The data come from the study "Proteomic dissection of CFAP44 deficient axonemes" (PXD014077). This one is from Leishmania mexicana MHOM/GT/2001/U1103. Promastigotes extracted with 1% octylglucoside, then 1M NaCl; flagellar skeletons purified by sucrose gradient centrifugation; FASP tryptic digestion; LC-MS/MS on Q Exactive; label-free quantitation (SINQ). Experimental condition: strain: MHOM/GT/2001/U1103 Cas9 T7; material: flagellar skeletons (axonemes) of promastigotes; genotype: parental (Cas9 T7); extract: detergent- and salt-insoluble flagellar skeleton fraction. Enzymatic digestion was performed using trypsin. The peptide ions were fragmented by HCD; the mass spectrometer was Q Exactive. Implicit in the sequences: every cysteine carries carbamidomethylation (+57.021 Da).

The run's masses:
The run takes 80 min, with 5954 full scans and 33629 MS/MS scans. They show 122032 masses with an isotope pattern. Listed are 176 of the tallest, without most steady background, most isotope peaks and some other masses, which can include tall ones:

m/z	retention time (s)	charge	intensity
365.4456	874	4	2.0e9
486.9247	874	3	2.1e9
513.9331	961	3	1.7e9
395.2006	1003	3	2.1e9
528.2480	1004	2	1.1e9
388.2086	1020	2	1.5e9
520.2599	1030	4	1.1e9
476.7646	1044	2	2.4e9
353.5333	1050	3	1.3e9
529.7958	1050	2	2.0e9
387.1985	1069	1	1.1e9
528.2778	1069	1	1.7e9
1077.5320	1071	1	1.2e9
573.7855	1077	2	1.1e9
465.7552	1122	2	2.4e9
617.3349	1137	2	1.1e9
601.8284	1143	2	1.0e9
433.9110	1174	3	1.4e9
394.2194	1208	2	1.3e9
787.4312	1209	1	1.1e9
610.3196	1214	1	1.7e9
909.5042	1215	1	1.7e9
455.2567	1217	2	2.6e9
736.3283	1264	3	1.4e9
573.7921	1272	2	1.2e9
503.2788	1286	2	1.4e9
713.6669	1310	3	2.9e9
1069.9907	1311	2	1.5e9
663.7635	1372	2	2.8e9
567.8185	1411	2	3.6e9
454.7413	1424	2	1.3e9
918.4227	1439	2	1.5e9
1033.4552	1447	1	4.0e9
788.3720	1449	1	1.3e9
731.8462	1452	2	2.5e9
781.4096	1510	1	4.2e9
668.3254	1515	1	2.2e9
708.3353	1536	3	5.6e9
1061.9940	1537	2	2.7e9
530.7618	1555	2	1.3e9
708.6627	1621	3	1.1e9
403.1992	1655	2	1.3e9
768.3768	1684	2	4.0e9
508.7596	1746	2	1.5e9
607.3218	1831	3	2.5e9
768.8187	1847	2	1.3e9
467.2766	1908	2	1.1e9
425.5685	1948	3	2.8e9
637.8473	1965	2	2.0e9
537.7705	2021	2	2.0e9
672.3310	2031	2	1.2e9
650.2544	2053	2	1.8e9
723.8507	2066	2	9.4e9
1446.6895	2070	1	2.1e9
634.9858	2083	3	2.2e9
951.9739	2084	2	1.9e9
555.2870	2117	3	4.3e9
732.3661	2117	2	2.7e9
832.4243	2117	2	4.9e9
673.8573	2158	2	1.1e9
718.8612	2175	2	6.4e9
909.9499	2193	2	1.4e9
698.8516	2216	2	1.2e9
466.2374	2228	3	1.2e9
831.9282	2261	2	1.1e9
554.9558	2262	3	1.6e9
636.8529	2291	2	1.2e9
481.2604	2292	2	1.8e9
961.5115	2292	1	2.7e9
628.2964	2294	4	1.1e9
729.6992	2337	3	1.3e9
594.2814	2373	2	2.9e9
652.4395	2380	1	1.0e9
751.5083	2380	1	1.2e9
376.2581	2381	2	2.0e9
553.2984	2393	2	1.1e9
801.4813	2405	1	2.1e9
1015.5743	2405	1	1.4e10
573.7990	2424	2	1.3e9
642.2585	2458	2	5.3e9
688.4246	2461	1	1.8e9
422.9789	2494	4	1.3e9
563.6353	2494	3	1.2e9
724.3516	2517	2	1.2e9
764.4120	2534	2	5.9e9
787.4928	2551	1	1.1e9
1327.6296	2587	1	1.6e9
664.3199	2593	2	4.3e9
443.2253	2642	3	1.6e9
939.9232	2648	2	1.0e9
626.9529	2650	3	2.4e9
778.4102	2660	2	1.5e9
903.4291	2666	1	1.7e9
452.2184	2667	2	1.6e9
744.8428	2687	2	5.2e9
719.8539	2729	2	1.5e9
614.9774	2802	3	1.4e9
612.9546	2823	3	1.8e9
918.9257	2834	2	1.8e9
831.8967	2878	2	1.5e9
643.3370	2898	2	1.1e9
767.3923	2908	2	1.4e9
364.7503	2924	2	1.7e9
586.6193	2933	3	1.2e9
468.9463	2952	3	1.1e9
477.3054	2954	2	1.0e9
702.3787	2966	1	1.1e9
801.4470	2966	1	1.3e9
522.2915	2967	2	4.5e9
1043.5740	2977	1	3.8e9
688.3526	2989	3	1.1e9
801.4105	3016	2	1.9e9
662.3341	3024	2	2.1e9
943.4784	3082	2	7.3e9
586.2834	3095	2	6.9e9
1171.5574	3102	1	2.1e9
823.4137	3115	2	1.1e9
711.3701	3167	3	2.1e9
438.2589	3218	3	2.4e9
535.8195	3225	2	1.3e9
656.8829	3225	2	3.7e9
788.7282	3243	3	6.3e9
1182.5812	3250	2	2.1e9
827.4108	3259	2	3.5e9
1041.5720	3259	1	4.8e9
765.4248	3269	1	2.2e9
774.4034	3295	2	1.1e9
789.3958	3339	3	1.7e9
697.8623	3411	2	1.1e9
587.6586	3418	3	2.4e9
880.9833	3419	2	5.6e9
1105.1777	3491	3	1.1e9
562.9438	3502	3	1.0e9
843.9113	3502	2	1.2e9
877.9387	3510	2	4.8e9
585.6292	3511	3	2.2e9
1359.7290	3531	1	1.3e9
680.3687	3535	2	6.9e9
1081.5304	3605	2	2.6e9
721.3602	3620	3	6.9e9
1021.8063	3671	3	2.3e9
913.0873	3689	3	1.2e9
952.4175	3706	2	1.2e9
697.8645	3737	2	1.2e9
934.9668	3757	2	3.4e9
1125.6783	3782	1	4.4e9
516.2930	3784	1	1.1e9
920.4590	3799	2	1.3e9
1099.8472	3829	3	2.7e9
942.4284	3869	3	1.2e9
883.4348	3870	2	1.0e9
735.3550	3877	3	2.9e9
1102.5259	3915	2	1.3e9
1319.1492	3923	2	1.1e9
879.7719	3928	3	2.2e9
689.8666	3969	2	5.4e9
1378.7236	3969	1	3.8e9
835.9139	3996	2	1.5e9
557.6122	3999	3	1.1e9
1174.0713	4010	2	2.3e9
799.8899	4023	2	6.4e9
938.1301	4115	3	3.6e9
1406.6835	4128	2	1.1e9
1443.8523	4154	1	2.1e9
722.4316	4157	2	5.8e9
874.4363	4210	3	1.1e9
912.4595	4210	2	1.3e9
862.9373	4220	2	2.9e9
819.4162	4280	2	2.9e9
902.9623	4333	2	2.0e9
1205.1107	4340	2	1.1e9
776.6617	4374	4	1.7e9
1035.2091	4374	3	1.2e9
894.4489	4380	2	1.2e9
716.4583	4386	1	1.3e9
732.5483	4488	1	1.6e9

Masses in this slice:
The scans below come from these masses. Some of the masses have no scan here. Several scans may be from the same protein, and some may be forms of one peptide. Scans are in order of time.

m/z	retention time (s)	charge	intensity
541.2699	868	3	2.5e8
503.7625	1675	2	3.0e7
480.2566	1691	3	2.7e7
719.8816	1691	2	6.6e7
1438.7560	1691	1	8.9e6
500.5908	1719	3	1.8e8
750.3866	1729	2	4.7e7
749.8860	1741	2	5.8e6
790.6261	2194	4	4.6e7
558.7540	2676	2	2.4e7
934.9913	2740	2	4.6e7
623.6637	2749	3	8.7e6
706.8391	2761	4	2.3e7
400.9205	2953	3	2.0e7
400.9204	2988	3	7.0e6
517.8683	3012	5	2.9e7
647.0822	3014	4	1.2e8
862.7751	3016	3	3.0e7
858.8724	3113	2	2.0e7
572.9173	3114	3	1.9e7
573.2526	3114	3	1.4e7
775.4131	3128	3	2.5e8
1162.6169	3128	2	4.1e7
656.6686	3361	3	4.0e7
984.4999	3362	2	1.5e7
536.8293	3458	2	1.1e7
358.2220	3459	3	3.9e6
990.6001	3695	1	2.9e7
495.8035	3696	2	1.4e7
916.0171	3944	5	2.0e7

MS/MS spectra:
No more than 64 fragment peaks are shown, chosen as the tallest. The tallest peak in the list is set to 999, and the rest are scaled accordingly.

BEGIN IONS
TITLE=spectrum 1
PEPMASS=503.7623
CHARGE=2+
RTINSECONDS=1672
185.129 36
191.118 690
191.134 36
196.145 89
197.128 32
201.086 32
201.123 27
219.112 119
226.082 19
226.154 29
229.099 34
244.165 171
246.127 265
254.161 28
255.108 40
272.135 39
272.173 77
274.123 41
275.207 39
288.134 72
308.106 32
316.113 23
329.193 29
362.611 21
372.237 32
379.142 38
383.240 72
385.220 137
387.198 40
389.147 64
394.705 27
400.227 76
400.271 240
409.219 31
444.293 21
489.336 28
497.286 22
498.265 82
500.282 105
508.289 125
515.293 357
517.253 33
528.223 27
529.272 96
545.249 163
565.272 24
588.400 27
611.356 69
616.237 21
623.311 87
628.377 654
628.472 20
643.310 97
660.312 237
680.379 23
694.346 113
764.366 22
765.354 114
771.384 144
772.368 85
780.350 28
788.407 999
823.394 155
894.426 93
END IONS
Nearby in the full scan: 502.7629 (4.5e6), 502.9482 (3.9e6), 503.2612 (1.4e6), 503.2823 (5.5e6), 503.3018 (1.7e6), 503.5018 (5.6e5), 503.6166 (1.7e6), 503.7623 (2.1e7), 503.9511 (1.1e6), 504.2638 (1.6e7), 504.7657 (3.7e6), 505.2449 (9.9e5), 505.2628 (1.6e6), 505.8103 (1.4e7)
Proposed sequence: AFCLDRPK
Confidence in the match: 99%
Peak assignments: 244.165 (y2), 515.293 (y4), 628.377 (y5), 788.407 (y6), 394.705 (y6 2+), 219.112 (b2), 379.142 (b3), 226.154 (y2-H2O), 383.240 (y3-NH3), 497.286 (y4-H2O), 498.265 (y4-NH3), 611.356 (y5-NH3), 771.384 (y6-NH3), 191.118 (a2), 246.127 (int CL-CO), 254.161 (int RP), 272.135 (int DR), 274.123 (int CL), 308.106 (int FC), 385.220 (int LDR), 389.147 (int CLD), 545.249 (int CLDR)

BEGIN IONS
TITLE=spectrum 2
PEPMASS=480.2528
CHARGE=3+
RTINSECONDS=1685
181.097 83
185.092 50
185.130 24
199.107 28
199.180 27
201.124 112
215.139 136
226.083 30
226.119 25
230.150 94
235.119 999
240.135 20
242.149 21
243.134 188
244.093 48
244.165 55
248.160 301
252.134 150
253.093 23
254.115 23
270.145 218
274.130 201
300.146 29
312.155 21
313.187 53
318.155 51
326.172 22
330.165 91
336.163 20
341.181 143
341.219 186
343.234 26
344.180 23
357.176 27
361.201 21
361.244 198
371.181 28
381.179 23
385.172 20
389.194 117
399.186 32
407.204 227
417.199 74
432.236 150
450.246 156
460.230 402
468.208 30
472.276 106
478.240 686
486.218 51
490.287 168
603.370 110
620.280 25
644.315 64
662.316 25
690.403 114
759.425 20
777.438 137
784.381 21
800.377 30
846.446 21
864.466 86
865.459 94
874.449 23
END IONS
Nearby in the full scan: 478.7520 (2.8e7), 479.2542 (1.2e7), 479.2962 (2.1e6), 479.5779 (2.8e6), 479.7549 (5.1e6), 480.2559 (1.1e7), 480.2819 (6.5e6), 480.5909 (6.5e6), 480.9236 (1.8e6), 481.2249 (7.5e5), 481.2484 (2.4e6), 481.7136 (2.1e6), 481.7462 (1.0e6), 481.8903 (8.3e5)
Proposed sequence: HPTAAPSSSLELTK
Confidence in the match: 90%
Peak assignments: 248.160 (y2), 361.244 (y3), 490.287 (y4), 603.370 (y5), 690.403 (y6), 777.438 (y7), 864.466 (y8), 235.119 (b2), 336.163 (b3), 407.204 (b4), 478.240 (b5), 230.150 (y2-H2O), 343.234 (y3-H2O), 472.276 (y4-H2O), 759.425 (y7-H2O), 318.155 (b3-H2O), 389.194 (b4-H2O), 460.230 (b5-H2O), 644.315 (b7-H2O), 450.246 (a5), 181.097 (int PT-H2O), 185.092 (int PS), 199.107 (int PT), 201.124 (int SL), 215.139 (int LT), 240.135 (int AAP), 243.134 (int LE), 252.134 (int PTA-H2O), 270.145 (int PTA), 312.155 (int SLE-H2O), 326.172 (int ELT-H2O), 330.165 (int SLE), 341.181 (int PTAA), 344.180 (int ELT), 417.199 (int SSLE)

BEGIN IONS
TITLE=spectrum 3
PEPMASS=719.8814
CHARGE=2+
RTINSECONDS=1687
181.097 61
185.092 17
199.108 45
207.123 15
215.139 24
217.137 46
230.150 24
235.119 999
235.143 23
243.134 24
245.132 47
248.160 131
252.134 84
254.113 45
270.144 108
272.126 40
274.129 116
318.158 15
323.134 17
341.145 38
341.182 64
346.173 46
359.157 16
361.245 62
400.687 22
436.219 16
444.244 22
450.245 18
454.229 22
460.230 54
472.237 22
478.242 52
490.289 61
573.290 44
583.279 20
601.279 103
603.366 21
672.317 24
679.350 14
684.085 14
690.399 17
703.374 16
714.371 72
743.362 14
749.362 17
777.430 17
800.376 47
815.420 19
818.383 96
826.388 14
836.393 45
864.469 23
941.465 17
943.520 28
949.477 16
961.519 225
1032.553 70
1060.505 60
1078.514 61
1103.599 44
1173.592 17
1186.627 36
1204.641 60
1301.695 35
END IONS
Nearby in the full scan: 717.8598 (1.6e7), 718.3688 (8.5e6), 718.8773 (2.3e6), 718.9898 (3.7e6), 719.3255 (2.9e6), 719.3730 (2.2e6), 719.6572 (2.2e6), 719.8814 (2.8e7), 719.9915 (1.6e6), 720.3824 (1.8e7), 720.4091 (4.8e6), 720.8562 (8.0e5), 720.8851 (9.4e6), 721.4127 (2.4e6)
Same neutral mass as scan 2, in a different charge state and at about the same time. Shared peaks include that scan's b5, y2, y3, y4, y5, y6, y7 and y8.
Proposed sequence: HPTAAPSSSLELTK
Confidence in the match: 99%
Peak assignments: 248.160 (y2), 361.245 (y3), 490.289 (y4), 603.366 (y5), 690.399 (y6), 777.430 (y7), 864.469 (y8), 961.519 (y9), 1032.553 (y10), 1103.599 (y11), 1204.641 (y12), 1301.695 (y13), 235.119 (b2), 478.242 (b5), 749.362 (b8), 836.393 (b9), 949.477 (b10), 1078.514 (b11), 230.150 (y2-H2O), 943.520 (y9-H2O), 1186.627 (y12-H2O), 318.158 (b3-H2O), 460.230 (b5-H2O), 818.383 (b9-H2O), 1060.505 (b11-H2O), 1173.592 (b12-H2O), 207.123 (a2), 450.245 (a5), 181.097 (int PT-H2O), 185.092 (int PS), 199.108 (int PT), 215.139 (int LT), 243.134 (int LE), 252.134 (int PTA-H2O), 254.113 (int PSS-H2O), 270.144 (int PTA), 272.126 (int PSS), 341.182 (int PTAA), 359.157 (int PSSS), 472.237 (int PSSSL), 601.279 (int PSSSLE)

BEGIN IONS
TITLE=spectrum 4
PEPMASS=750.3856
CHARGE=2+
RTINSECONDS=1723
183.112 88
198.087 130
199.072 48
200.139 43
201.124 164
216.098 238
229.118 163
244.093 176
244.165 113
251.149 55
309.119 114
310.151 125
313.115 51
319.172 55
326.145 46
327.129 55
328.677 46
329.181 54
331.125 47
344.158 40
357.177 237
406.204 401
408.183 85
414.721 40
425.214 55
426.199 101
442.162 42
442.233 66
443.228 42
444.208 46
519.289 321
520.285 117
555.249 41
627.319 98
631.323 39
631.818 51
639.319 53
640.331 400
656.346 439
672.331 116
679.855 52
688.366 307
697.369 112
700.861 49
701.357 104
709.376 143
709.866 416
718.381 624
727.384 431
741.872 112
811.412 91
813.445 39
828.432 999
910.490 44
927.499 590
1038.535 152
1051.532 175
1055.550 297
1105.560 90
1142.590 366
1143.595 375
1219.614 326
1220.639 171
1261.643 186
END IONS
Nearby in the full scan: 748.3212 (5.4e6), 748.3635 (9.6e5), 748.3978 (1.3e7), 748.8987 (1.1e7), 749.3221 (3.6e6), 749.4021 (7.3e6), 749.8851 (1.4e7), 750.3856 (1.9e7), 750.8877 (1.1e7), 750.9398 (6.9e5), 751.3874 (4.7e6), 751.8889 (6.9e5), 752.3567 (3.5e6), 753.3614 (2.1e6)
Proposed sequence: LDQSQVTAHLSGSR at M+1
Confidence in the match: 99%
Peak assignments: 319.172 (y3), 406.204 (y4), 519.289 (y5), 656.346 (y6), 727.384 (y7), 828.432 (y8), 414.721 (y8 2+), 927.499 (y9), 1055.550 (y10), 1142.590 (y11), 229.118 (b2), 357.177 (b3), 444.208 (b4), 639.319 (y6-NH3), 709.376 (y7-H2O), 811.412 (y8-NH3), 1038.535 (y10-NH3), 627.319 (y12-NH3 2+), 426.199 (b4-H2O), 1219.614 (b12-H2O), 201.124 (a2), 329.181 (a3), 198.087 (int QS-H2O), 216.098 (int QS), 244.093 (int DQ), 251.149 (int HL), 310.151 (int TAH), 313.115 (int DQS-H2O), 326.145 (int QSQ-H2O), 331.125 (int DQS), 344.158 (int QSQ), 443.228 (int QSQV), 1143.595 (y11 isotope)

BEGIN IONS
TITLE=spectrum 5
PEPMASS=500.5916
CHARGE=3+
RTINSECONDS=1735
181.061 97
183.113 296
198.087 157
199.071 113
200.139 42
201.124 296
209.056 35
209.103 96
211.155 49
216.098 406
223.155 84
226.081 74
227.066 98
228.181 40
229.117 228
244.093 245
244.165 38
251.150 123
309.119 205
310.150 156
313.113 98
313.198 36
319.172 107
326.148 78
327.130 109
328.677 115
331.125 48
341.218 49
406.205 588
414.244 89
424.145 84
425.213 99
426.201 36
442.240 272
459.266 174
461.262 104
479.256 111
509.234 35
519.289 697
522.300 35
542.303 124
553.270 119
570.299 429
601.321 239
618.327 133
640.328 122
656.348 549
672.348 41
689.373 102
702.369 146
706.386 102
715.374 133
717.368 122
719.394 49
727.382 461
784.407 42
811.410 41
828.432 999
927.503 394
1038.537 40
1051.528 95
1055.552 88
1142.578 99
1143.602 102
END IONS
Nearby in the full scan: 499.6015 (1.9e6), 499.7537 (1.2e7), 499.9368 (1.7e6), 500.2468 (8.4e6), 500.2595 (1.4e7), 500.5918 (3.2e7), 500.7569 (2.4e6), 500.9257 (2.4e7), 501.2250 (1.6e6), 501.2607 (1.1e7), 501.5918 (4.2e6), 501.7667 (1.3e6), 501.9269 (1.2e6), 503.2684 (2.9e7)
Proposed sequence: LDQSQVTAHLSGSR at M+1
Confidence in the match: 99%
Peak assignments: 319.172 (y3), 406.205 (y4), 519.289 (y5), 656.348 (y6), 328.677 (y6 2+), 727.382 (y7), 828.432 (y8), 927.503 (y9), 1055.552 (y10), 1142.578 (y11), 229.117 (b2), 811.410 (y8-NH3), 1038.537 (y10-NH3), 426.201 (b4-H2O), 201.124 (a2), 198.087 (int QS-H2O), 209.103 (int AH), 216.098 (int QS), 223.155 (int HL-CO), 244.093 (int DQ), 251.150 (int HL), 310.150 (int TAH), 313.113 (int DQS-H2O), 331.125 (int DQS)

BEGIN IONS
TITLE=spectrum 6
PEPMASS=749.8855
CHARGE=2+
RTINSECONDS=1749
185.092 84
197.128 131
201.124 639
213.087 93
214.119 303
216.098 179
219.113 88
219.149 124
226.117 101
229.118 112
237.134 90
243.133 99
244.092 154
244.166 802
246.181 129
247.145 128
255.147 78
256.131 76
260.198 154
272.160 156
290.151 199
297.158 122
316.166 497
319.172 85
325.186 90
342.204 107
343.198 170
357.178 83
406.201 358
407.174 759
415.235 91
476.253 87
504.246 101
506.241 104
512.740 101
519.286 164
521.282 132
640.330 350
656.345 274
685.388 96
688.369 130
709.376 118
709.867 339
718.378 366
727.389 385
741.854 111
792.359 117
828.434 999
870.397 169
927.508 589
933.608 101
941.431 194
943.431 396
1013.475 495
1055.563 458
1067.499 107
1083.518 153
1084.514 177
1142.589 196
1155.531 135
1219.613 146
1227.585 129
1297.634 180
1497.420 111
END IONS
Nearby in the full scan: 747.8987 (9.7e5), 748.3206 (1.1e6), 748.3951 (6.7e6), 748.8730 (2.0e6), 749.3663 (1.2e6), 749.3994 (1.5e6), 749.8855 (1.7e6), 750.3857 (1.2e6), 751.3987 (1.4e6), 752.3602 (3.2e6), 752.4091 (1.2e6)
Proposed sequence: LDQSQVTAHLSGSR
Confidence in the match: 99%
Peak assignments: 319.172 (y3), 406.201 (y4), 519.286 (y5), 656.345 (y6), 727.389 (y7), 828.434 (y8), 927.508 (y9), 1055.563 (y10), 1142.589 (y11), 229.118 (b2), 357.178 (b3), 709.376 (y7-H2O), 1219.613 (b12-H2O), 201.124 (a2), 272.160 (int VTA)

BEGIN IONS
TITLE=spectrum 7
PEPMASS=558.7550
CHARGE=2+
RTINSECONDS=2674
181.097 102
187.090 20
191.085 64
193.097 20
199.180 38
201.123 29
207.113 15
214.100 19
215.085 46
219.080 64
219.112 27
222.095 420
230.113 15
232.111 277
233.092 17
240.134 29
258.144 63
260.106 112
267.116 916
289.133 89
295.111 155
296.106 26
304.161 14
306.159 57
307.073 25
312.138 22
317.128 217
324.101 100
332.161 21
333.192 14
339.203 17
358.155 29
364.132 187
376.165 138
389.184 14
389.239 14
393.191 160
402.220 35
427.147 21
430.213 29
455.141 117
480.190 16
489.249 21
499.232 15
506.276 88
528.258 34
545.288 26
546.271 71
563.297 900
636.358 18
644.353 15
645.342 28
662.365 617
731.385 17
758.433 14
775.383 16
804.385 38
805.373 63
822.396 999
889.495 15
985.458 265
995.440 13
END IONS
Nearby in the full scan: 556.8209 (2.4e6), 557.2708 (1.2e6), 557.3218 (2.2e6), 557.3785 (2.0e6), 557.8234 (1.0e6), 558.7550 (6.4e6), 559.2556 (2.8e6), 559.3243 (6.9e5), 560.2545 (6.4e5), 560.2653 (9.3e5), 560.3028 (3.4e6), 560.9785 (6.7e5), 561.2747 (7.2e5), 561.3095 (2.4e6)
Proposed sequence: MYCVGISMR
Confidence in the match: 99%
Peak assignments: 306.159 (y2), 393.191 (y3), 506.276 (y4), 563.297 (y5), 662.365 (y6), 822.396 (y7), 985.458 (y8), 295.111 (b2), 455.141 (b3), 289.133 (y2-NH3), 376.165 (y3-NH3), 489.249 (y4-NH3), 545.288 (y5-H2O), 546.271 (y5-NH3), 644.353 (y6-H2O), 645.342 (y6-NH3), 804.385 (y7-H2O), 805.373 (y7-NH3), 267.116 (a2), 427.147 (a3), 191.085 (int SM-CO), 201.123 (int IS), 219.080 (int SM), 232.111 (int CV-CO), 240.134 (int GIS-H2O), 258.144 (int GIS), 260.106 (int CV), 296.106 (int YC-CO), 317.128 (int CVG), 324.101 (int YC), 332.161 (int ISM), 389.184 (int GISM), 430.213 (int CVGI), 480.190 (int YCVG)

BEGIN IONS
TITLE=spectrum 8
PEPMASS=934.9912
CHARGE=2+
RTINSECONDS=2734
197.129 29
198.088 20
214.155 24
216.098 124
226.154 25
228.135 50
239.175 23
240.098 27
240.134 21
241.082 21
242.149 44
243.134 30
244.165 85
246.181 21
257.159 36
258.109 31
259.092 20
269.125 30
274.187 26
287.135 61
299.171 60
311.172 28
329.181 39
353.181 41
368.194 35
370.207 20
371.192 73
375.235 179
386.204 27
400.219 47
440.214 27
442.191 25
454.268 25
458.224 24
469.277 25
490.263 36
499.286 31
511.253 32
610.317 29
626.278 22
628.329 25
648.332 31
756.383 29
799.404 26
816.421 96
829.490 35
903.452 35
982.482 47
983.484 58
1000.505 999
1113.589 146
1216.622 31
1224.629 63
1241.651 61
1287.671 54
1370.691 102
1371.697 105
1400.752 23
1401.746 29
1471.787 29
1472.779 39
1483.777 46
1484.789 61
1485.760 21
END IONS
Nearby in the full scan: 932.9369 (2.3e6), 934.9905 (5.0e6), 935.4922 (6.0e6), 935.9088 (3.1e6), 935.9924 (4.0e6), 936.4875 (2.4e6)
Proposed sequence: VASQLEQLPSPASADTVR
Confidence in the match: 99%
Peak assignments: 274.187 (y2), 375.235 (y3), 490.263 (y4), 648.332 (y6), 816.421 (y8), 903.452 (y9), 1000.505 (y10), 1113.589 (y11), 1241.651 (y12), 1370.691 (y13), 1483.777 (y14), 386.204 (b4), 499.286 (b5), 628.329 (b6), 756.383 (b7), 257.159 (y2-NH3), 983.484 (y10-NH3), 1224.629 (y12-NH3), 240.134 (b3-H2O), 368.194 (b4-H2O), 610.317 (b6-H2O), 198.088 (int SQ-H2O), 214.155 (int QL-CO), 216.098 (int SQ), 240.098 (int EQ-H2O), 242.149 (int QL), 243.134 (int LE), 258.109 (int EQ), 269.125 (int ASQ-H2O), 287.135 (int ASQ), 311.172 (int SQL-H2O), 329.181 (int SQL), 353.181 (int PSPA), 371.192 (int QLE), 400.219 (int ASQL), 440.214 (int PSPAS), 442.191 (int PASAD), 458.224 (int SQLE), 511.253 (int PSPASA), 1371.697 (y13 isotope), 1484.789 (y14 isotope)

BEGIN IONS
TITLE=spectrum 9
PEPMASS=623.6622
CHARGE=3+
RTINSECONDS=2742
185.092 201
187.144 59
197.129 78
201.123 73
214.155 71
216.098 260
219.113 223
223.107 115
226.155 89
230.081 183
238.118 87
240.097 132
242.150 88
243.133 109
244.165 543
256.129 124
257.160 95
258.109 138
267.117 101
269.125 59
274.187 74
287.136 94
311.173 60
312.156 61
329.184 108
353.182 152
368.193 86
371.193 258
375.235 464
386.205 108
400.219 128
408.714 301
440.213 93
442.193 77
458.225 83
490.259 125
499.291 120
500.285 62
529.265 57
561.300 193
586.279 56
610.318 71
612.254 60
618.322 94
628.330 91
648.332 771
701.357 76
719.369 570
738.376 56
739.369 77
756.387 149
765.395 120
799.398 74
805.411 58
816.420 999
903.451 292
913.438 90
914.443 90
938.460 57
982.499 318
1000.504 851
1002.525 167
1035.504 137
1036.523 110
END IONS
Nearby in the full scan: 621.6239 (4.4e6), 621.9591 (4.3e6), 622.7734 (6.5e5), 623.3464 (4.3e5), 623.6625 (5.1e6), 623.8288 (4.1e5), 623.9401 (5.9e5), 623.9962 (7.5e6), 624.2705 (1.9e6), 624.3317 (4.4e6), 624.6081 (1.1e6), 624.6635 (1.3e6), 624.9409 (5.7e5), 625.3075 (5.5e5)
The same neutral mass as scan 8, at another charge and at about the same time. Recurring here: scan 8's b7, y2, y3, y4, y6, y8, y9 and y10.
Proposed sequence: VASQLEQLPSPASADTVR
Confidence in the match: 99%
Peak assignments: 274.187 (y2), 375.235 (y3), 490.259 (y4), 561.300 (y5), 648.332 (y6), 719.369 (y7), 816.420 (y8), 408.714 (y8 2+), 903.451 (y9), 1000.504 (y10), 386.205 (b4), 499.291 (b5), 628.330 (b6), 756.387 (b7), 257.160 (y2-NH3), 701.357 (y7-H2O), 799.398 (y8-NH3), 982.499 (y10-H2O), 368.193 (b4-H2O), 610.318 (b6-H2O), 738.376 (b7-H2O), 739.369 (b7-NH3), 1036.523 (b10-NH3), 185.092 (int PS), 201.123 (int TV), 214.155 (int QL-CO), 216.098 (int SQ), 238.118 (int SPA-H2O), 240.097 (int EQ-H2O), 242.150 (int QL), 243.133 (int LE), 256.129 (int SPA), 258.109 (int EQ), 269.125 (int ASQ-H2O), 287.136 (int ASQ), 311.173 (int SQL-H2O), 329.184 (int SQL), 353.182 (int PSPA), 371.193 (int QLE), 400.219 (int ASQL), 440.213 (int PSPAS), 442.193 (int PASAD), 458.225 (int SQLE)

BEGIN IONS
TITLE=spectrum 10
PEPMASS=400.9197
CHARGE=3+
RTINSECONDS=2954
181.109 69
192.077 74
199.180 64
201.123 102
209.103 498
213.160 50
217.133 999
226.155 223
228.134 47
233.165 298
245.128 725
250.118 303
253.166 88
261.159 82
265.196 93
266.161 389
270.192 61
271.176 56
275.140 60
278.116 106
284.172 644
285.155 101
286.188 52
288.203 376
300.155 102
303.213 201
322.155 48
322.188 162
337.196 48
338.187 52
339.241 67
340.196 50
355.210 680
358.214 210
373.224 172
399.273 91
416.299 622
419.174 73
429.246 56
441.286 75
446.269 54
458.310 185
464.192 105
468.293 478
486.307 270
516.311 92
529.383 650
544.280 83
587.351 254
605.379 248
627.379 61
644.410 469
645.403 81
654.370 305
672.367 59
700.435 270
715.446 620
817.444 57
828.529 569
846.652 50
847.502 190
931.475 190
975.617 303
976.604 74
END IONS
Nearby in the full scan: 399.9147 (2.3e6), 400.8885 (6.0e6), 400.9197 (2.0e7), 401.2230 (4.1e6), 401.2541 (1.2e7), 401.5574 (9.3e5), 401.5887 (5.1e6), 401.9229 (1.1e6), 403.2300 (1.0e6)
Proposed sequence: KPFLADLLRK
Confidence in the match: 99%
Peak assignments: 303.213 (y2), 416.299 (y3), 529.383 (y4), 265.196 (y4 2+), 644.410 (y5), 715.446 (y6), 828.529 (y7), 226.155 (b2), 373.224 (b3), 486.307 (b4), 672.367 (b6), 286.188 (y2-NH3), 399.273 (y3-NH3), 627.379 (y5-NH3), 355.210 (b3-H2O), 468.293 (b4-H2O), 458.310 (a4), 217.133 (int PF-CO), 233.165 (int FL-CO), 245.128 (int PF), 261.159 (int FL), 270.192 (int LR), 300.155 (int LAD), 358.214 (int PFL), 429.246 (int PFLA), 544.280 (int PFLAD)

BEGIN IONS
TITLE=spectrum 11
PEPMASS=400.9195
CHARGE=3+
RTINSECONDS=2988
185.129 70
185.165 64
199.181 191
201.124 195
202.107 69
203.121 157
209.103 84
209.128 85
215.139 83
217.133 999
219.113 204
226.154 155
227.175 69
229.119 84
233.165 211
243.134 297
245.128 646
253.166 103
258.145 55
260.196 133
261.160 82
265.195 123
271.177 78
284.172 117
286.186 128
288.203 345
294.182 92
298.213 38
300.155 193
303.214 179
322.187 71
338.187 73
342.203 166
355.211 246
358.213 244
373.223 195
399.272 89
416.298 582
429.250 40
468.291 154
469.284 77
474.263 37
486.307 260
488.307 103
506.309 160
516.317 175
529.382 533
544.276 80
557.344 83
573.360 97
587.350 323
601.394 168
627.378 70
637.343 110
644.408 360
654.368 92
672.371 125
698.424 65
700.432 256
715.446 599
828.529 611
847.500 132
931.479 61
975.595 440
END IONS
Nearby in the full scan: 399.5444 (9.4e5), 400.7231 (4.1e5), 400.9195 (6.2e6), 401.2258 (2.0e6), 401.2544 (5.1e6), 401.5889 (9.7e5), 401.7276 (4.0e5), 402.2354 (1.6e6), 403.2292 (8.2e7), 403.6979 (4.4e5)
The same precursor as scan 10. The peaks in common include scan 10's b6, y2, y3, y4, y4 2+, y5, y6 and y7.
Proposed sequence: KPFLADLLRK
Confidence in the match: 99%
Peak assignments: 303.214 (y2), 416.298 (y3), 529.382 (y4), 265.195 (y4 2+), 644.408 (y5), 715.446 (y6), 828.529 (y7), 975.595 (y8), 488.307 (y8 2+), 226.154 (b2), 373.223 (b3), 486.307 (b4), 557.344 (b5), 672.371 (b6), 286.186 (y2-NH3), 399.272 (y3-NH3), 627.378 (y5-NH3), 698.424 (y6-NH3), 209.128 (b2-NH3), 355.211 (b3-H2O), 468.291 (b4-H2O), 469.284 (b4-NH3), 185.129 (int LA), 199.181 (int LL-CO), 201.124 (int DL-CO), 217.133 (int PF-CO), 227.175 (int LL), 229.119 (int DL), 233.165 (int FL-CO), 245.128 (int PF), 261.160 (int FL), 300.155 (int LAD), 342.203 (int DLL), 358.213 (int PFL), 429.250 (int PFLA), 544.276 (int PFLAD)

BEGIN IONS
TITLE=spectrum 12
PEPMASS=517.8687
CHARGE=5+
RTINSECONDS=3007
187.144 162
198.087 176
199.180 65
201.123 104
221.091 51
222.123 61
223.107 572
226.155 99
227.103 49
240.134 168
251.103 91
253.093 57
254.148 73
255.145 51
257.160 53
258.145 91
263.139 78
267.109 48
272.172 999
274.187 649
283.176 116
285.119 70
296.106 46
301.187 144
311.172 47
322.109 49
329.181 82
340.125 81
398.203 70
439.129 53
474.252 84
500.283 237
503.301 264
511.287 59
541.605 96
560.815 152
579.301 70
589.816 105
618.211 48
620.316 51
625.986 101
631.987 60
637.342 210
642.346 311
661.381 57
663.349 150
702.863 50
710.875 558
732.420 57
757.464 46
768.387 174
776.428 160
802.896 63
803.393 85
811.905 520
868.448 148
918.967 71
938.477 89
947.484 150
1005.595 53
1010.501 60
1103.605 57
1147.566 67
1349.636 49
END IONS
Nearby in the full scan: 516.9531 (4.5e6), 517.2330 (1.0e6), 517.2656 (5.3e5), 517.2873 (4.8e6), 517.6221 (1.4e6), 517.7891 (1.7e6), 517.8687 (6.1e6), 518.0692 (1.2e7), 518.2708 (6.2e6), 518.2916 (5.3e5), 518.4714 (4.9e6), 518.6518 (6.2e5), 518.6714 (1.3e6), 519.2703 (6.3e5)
Proposed sequence: GTGIISYGTLSDHYDVLRHPEVR
Confidence in the match: 99%
Peak assignments: 274.187 (y2), 500.283 (y4), 637.342 (y5), 1005.595 (y8), 503.301 (y8 2+), 560.815 (y9 2+), 642.346 (y10 2+), 710.875 (y11 2+), 474.252 (y11 3+), 768.387 (y12 2+), 811.905 (y13 2+), 541.605 (y13 3+), 868.448 (y14 2+), 579.301 (y14 3+), 918.967 (y15 2+), 947.484 (y16 2+), 631.987 (y16 3+), 329.181 (b4), 257.160 (y2-NH3), 620.316 (y5-NH3), 802.896 (y13-H2O 2+), 803.393 (y13-NH3 2+), 938.477 (y16-H2O 2+), 198.087 (b3-H2O), 311.172 (b4-H2O), 511.287 (b6-H2O), 1147.566 (b12-H2O), 301.187 (a4), 201.123 (int IS), 221.091 (int YG), 223.107 (int SY-CO), 227.103 (int PE), 251.103 (int SY), 253.093 (int DH), 340.125 (int SDH)

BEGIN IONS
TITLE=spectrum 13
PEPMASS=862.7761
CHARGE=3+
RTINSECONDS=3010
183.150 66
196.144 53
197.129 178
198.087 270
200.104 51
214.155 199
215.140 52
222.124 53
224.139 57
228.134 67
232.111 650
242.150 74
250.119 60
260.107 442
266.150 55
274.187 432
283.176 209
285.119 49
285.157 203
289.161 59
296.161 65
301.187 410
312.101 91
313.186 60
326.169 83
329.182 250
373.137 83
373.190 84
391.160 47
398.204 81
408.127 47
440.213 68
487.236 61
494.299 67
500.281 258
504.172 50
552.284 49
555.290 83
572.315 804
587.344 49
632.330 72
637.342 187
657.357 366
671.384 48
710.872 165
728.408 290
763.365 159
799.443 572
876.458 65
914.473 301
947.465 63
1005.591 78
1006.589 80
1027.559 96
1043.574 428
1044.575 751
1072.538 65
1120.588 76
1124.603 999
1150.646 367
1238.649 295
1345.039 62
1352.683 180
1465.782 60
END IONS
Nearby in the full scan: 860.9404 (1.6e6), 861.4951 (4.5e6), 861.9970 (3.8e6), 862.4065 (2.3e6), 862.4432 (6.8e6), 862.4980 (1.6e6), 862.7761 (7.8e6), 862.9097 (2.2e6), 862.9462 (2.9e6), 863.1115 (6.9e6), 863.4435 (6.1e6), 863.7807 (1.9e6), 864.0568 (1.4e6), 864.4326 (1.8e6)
Proposed sequence: GTGIISYGTLSDHYDVLRHPEVR at M+1
Confidence in the match: 90%
Peak assignments: 274.187 (y2), 500.281 (y4), 637.342 (y5), 1005.591 (y8), 710.872 (y11 2+), 947.465 (y16 2+), 1072.538 (y18 2+), 329.182 (b4), 494.299 (y8-H2O 2+), 198.087 (b3-H2O), 301.187 (a4), 1006.589 (y8 isotope)

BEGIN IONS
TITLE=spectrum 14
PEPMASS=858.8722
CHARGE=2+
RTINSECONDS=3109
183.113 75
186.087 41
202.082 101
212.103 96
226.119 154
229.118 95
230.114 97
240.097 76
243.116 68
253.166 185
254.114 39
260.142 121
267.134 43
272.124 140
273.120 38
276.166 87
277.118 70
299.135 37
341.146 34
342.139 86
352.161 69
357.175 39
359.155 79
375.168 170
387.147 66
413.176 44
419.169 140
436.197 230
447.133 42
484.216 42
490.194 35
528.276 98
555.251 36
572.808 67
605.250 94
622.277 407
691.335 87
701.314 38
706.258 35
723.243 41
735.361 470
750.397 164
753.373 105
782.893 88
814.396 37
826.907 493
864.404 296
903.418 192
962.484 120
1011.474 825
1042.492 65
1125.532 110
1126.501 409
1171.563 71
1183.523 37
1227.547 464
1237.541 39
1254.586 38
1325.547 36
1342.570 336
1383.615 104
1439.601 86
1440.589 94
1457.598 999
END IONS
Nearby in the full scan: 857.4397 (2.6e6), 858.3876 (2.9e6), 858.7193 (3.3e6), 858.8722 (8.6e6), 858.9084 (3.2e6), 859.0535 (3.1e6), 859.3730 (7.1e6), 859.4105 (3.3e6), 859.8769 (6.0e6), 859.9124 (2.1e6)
Proposed sequence: MKDDTDFELWCTR
Confidence in the match: 99%
Peak assignments: 276.166 (y2), 436.197 (y3), 622.277 (y4), 735.361 (y5), 864.404 (y6), 1011.474 (y7), 1126.501 (y8), 1227.547 (y9), 1342.570 (y10), 1457.598 (y11), 260.142 (b2), 375.168 (b3), 490.194 (b4), 419.169 (y3-NH3), 605.250 (y4-NH3), 1325.547 (y10-NH3), 1439.601 (y11-H2O), 243.116 (b2-NH3), 277.118 (int FE), 359.155 (int KDD), 447.133 (int DDTD)

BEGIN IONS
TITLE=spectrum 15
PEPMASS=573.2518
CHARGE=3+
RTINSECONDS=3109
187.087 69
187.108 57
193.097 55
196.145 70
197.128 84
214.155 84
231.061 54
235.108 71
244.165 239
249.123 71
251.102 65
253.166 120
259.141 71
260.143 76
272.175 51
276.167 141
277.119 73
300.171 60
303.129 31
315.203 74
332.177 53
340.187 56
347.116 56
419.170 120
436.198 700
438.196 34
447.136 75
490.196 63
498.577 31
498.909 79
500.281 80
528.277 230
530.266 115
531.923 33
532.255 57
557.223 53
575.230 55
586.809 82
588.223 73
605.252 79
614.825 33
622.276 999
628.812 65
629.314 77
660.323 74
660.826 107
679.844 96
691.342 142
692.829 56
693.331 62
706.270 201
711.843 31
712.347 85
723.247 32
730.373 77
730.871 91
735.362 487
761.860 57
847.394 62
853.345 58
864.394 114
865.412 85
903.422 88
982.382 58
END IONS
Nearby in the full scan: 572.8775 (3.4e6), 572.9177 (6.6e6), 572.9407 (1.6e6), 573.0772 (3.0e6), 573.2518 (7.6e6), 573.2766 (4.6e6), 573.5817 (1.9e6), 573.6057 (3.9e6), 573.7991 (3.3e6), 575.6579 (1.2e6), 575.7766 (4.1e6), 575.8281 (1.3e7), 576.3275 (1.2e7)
Proposed sequence: MKDDTDFELWCTR at M+1
Confidence in the match: 99%
Peak assignments: 276.167 (y2), 436.198 (y3), 622.276 (y4), 735.362 (y5), 260.143 (b2), 490.196 (b4), 706.270 (b6), 853.345 (b7), 982.382 (b8), 259.141 (y2-NH3), 419.170 (y3-NH3), 605.252 (y4-NH3), 303.129 (y4-NH3 2+), 231.061 (int DD), 249.123 (int FE-CO), 272.175 (int LW-CO), 277.119 (int FE), 300.171 (int LW), 347.116 (int WC), 447.136 (int DDTD)

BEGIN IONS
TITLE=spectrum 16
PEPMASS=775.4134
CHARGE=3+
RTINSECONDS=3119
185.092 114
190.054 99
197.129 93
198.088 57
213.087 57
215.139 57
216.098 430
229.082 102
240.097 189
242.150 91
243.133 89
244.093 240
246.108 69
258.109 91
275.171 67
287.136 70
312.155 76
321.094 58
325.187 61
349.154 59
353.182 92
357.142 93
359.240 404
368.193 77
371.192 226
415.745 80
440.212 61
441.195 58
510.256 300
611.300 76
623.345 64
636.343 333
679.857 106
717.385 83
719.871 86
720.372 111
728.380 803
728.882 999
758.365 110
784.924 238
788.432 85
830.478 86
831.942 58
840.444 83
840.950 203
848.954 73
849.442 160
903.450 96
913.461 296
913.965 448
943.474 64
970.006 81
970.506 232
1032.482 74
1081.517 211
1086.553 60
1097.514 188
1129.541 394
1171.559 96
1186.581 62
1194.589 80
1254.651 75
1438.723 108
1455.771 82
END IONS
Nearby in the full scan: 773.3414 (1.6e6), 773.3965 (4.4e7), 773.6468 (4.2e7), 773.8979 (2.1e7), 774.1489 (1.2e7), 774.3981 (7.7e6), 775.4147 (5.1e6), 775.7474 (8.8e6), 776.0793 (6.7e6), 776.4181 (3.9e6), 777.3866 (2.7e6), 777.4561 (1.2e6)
Relative to scan 9, this peptide measures about 455.25 Da heavier. Shifted by that mass, divided by the ion's charge: that scan's y3 to 830.478 (y7 here), y8 2+ to 636.343 (y12 2+ here), y10 to 1455.771 (y14 here).
Proposed sequence: VASQLEQLPSPASADTVRDALR
Confidence in the match: 90%
Peak assignments: 359.240 (y3), 830.478 (y7), 415.745 (y7 2+), 636.343 (y12 2+), 679.857 (y13 2+), 1455.771 (y14), 728.380 (y14 2+), 784.924 (y15 2+), 848.954 (y16 2+), 913.461 (y17 2+), 970.006 (y18 2+), 1086.553 (y10-NH3), 1254.651 (y12-NH3), 1438.723 (y14-NH3), 719.871 (y14-NH3 2+), 840.444 (y16-NH3 2+), 368.193 (b4-H2O), 611.300 (b6-NH3), 287.136 (int ASQ), 353.182 (int PSPA), 371.192 (int QLE), 440.212 (int PSPAS), 720.372 (y14-NH3 2+ isotope), 728.882 (y14 2+ isotope), 913.965 (y17 2+ isotope)

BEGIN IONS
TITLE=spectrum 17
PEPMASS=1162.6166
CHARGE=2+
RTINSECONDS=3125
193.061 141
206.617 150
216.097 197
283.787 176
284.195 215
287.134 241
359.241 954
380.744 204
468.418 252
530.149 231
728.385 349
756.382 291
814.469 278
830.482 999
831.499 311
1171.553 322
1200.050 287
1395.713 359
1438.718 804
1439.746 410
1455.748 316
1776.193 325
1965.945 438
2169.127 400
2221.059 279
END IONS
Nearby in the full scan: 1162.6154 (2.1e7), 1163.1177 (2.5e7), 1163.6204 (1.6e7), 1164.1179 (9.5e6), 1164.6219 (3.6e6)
The same neutral mass as scan 16, at another charge and at about the same time. Shared peaks include scan 16's y3, y7, y14 and y14 2+.
Proposed sequence: VASQLEQLPSPASADTVRDALR
Confidence in the match: 60%
Other contenders: none of these, 40%
Peak assignments: 359.241 (y3), 830.482 (y7), 1455.748 (y14), 728.385 (y14 2+), 756.382 (b7), 1438.718 (y14-NH3), 216.097 (int SQ), 287.134 (int ASQ)

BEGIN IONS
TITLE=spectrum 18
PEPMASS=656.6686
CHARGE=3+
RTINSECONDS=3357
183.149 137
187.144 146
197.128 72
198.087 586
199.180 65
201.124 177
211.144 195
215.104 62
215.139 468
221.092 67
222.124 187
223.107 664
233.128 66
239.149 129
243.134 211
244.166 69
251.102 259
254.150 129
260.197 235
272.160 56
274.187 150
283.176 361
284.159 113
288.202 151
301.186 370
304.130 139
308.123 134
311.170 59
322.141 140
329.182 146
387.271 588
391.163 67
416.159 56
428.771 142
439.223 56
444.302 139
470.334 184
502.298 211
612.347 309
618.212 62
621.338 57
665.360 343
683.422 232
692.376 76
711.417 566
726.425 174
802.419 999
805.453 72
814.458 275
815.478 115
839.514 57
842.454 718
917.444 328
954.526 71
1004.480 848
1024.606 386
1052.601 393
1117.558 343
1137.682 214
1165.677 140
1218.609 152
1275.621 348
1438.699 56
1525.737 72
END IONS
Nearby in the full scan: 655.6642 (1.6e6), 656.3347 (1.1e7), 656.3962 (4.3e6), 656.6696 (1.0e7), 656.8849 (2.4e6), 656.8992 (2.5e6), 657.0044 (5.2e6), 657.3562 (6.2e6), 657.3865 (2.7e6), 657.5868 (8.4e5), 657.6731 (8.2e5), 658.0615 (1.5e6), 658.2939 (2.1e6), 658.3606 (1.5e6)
Proposed sequence: GTGIISYGTLSDHYDVLR at M+1
Confidence in the match: 99%
Peak assignments: 288.202 (y2), 387.271 (y3), 502.298 (y4), 665.360 (y5), 802.419 (y6), 917.444 (y7), 1004.480 (y8), 1117.558 (y9), 1218.609 (y10), 1275.621 (y11), 1438.699 (y12), 1525.737 (y13), 329.182 (b4), 198.087 (b3-H2O), 311.170 (b4-H2O), 301.186 (a4), 254.150 (int TGI-H2O), 272.160 (int TGI), 304.130 (int YGT-H2O), 308.123 (int SYG), 322.141 (int YGT)

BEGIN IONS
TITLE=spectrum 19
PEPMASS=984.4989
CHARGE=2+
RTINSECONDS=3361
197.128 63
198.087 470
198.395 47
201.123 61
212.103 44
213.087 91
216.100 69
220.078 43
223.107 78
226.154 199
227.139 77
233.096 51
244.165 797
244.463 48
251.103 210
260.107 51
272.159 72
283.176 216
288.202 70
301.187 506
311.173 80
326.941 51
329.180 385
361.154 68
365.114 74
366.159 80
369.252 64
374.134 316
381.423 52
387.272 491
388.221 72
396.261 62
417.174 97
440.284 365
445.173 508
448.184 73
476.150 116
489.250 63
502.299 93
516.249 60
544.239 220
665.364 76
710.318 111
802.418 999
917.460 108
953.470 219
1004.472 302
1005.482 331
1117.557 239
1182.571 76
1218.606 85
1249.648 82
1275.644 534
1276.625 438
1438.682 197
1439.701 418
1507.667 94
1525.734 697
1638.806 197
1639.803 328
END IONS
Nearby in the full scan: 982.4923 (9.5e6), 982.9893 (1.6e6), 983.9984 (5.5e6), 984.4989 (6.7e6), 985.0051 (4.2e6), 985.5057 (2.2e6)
Proposed sequence: GTGIISYGTLSDHYDVLR at M+1
Confidence in the match: 99%
Peak assignments: 288.202 (y2), 387.272 (y3), 502.299 (y4), 665.364 (y5), 802.418 (y6), 917.460 (y7), 1004.472 (y8), 1117.557 (y9), 1218.606 (y10), 1275.644 (y11), 1438.682 (y12), 1525.734 (y13), 1638.806 (y14), 216.100 (b3), 329.180 (b4), 198.087 (b3-H2O), 311.173 (b4-H2O), 301.187 (a4), 201.123 (int IS), 223.107 (int SY-CO), 251.103 (int SY), 272.159 (int TGI), 1005.482 (y8 isotope), 1639.803 (y14 isotope)

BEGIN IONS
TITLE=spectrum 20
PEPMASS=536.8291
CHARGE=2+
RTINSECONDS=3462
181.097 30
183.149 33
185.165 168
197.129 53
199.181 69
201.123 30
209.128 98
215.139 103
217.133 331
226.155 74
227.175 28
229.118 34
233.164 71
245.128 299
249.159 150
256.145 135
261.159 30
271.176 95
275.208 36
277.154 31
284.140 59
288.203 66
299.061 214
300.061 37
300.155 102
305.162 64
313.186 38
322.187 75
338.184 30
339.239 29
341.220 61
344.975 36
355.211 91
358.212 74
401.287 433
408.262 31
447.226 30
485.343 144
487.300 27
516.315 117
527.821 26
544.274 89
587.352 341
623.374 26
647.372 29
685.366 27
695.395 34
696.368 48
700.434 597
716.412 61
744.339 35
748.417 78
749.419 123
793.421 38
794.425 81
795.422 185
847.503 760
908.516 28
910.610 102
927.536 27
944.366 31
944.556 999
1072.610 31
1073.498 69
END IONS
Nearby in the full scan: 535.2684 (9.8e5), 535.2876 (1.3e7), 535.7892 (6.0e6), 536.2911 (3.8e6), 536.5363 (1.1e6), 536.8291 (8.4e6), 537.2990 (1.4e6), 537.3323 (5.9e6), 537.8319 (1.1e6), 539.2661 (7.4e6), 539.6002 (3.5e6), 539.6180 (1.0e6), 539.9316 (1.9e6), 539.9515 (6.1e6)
Compared with scan 11, this peptide measures about 128.09 Da lighter. Shared peaks include scan 11's b2. Shifted by that mass: that scan's y3 to 288.203 (y2 here), y4 to 401.287 (y3 here), y5 to 516.315 (y4 here), y6 to 587.352 (y5 here), y7 to 700.434 (y6 here).
Proposed sequence: KPFLADLLR
Confidence in the match: 99%
Peak assignments: 288.203 (y2), 401.287 (y3), 516.315 (y4), 587.352 (y5), 700.434 (y6), 847.503 (y7), 944.556 (y8), 226.155 (b2), 271.176 (y2-NH3), 927.536 (y8-NH3), 209.128 (b2-NH3), 355.211 (b3-H2O), 527.821 (precursor-H2O 2+), 199.181 (int LL-CO), 201.123 (int DL-CO), 217.133 (int PF-CO), 227.175 (int LL), 229.118 (int DL), 233.164 (int FL-CO), 245.128 (int PF), 261.159 (int FL), 300.155 (int LAD), 358.212 (int PFL), 447.226 (int FLAD), 544.274 (int PFLAD)

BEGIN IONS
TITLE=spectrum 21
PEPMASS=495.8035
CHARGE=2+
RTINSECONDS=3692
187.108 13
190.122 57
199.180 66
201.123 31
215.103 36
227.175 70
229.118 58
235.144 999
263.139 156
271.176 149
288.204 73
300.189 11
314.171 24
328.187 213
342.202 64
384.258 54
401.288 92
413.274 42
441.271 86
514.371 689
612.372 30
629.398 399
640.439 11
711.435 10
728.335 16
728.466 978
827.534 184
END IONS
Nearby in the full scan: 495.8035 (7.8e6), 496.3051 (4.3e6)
Proposed sequence: YVVDLLIR
Confidence in the match: 99%
Peak assignments: 288.204 (y2), 401.288 (y3), 514.371 (y4), 629.398 (y5), 728.466 (y6), 827.534 (y7), 263.139 (b2), 271.176 (y2-NH3), 384.258 (y3-NH3), 612.372 (y5-NH3), 711.435 (y6-NH3), 235.144 (a2), 187.108 (int VD-CO), 199.180 (int LL-CO), 201.123 (int DL-CO), 215.103 (int VD), 227.175 (int LL), 229.118 (int DL), 314.171 (int VVD), 328.187 (int VDL), 342.202 (int DLL), 441.271 (int VDLL)

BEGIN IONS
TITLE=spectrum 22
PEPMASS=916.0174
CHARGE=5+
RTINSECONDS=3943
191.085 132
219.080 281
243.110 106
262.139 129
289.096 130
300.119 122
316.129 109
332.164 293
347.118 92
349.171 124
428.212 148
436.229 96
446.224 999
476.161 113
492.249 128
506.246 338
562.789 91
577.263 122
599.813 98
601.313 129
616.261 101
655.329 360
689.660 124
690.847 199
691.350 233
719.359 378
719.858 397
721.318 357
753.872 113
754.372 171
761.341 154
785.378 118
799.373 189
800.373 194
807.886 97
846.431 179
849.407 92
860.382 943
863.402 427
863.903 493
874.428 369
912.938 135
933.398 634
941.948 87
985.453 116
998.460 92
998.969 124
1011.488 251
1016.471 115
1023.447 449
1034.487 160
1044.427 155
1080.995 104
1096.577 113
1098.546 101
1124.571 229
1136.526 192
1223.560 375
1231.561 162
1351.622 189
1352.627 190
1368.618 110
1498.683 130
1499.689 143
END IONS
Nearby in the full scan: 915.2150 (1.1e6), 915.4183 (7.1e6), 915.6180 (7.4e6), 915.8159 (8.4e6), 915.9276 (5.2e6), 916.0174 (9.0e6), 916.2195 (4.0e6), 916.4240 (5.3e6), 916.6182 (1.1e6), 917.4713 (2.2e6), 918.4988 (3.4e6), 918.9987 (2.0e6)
Proposed sequence: no confident match

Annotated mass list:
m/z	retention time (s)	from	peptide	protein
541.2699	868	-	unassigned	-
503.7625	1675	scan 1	AFCLDRPK	EF-hand domain-containing protein (E9AKQ0)
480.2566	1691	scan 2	HPTAAPSSSLELTK	EF-hand domain-containing protein (E9AKQ0)
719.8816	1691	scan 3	HPTAAPSSSLELTK	EF-hand domain-containing protein (E9AKQ0)
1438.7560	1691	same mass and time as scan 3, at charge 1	HPTAAPSSSLELTK	EF-hand domain-containing protein (E9AKQ0)
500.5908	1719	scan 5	LDQSQVTAHLSGSR at M+1	EF-hand domain-containing protein (E9AKQ0)
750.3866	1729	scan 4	LDQSQVTAHLSGSR at M+1	EF-hand domain-containing protein (E9AKQ0)
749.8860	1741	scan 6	LDQSQVTAHLSGSR	EF-hand domain-containing protein (E9AKQ0)
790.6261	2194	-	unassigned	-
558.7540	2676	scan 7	MYCVGISMR	EF-hand domain-containing protein (E9AKQ0)
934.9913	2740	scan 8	VASQLEQLPSPASADTVR	EF-hand domain-containing protein (E9AKQ0)
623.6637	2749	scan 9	VASQLEQLPSPASADTVR	EF-hand domain-containing protein (E9AKQ0)
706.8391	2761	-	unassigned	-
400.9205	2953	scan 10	KPFLADLLRK	EF-hand domain-containing protein (E9AKQ0)
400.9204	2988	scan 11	KPFLADLLRK	EF-hand domain-containing protein (E9AKQ0)
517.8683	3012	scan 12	GTGIISYGTLSDHYDVLRHPEVR	EF-hand domain-containing protein (E9AKQ0)
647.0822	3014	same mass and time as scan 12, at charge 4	GTGIISYGTLSDHYDVLRHPEVR	EF-hand domain-containing protein (E9AKQ0)
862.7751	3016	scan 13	GTGIISYGTLSDHYDVLRHPEVR at M+1	EF-hand domain-containing protein (E9AKQ0)
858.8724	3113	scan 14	MKDDTDFELWCTR	EF-hand domain-containing protein (E9AKQ0)
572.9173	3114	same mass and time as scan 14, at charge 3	MKDDTDFELWCTR	EF-hand domain-containing protein (E9AKQ0)
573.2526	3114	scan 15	MKDDTDFELWCTR at M+1	EF-hand domain-containing protein (E9AKQ0)
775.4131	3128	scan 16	VASQLEQLPSPASADTVRDALR	EF-hand domain-containing protein (E9AKQ0)
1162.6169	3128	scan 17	VASQLEQLPSPASADTVRDALR (uncertain)	EF-hand domain-containing protein (E9AKQ0), if the peptide is right
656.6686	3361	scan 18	GTGIISYGTLSDHYDVLR at M+1	EF-hand domain-containing protein (E9AKQ0)
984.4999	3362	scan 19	GTGIISYGTLSDHYDVLR at M+1	EF-hand domain-containing protein (E9AKQ0)
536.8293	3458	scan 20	KPFLADLLR	EF-hand domain-containing protein (E9AKQ0)
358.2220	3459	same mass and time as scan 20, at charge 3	KPFLADLLR	EF-hand domain-containing protein (E9AKQ0)
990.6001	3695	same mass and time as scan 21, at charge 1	YVVDLLIR	EF-hand domain-containing protein (E9AKQ0)
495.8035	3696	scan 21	YVVDLLIR	EF-hand domain-containing protein (E9AKQ0)
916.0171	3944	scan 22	unassigned	-

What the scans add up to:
- Scans 1, 2, 3, 4, 5, 6, 7, 8, 9, 10, 11, 12, 13, 14, 15, 16, 18, 19, 20 and 21: 12 peptides of EF-hand domain-containing protein (LMXM_06_0220, E9AKQ0). These scans cover residues 3-26, 39-60, 112-119, 125-147 and 182-225 of its 286 residues. Scan 17 may belong here too.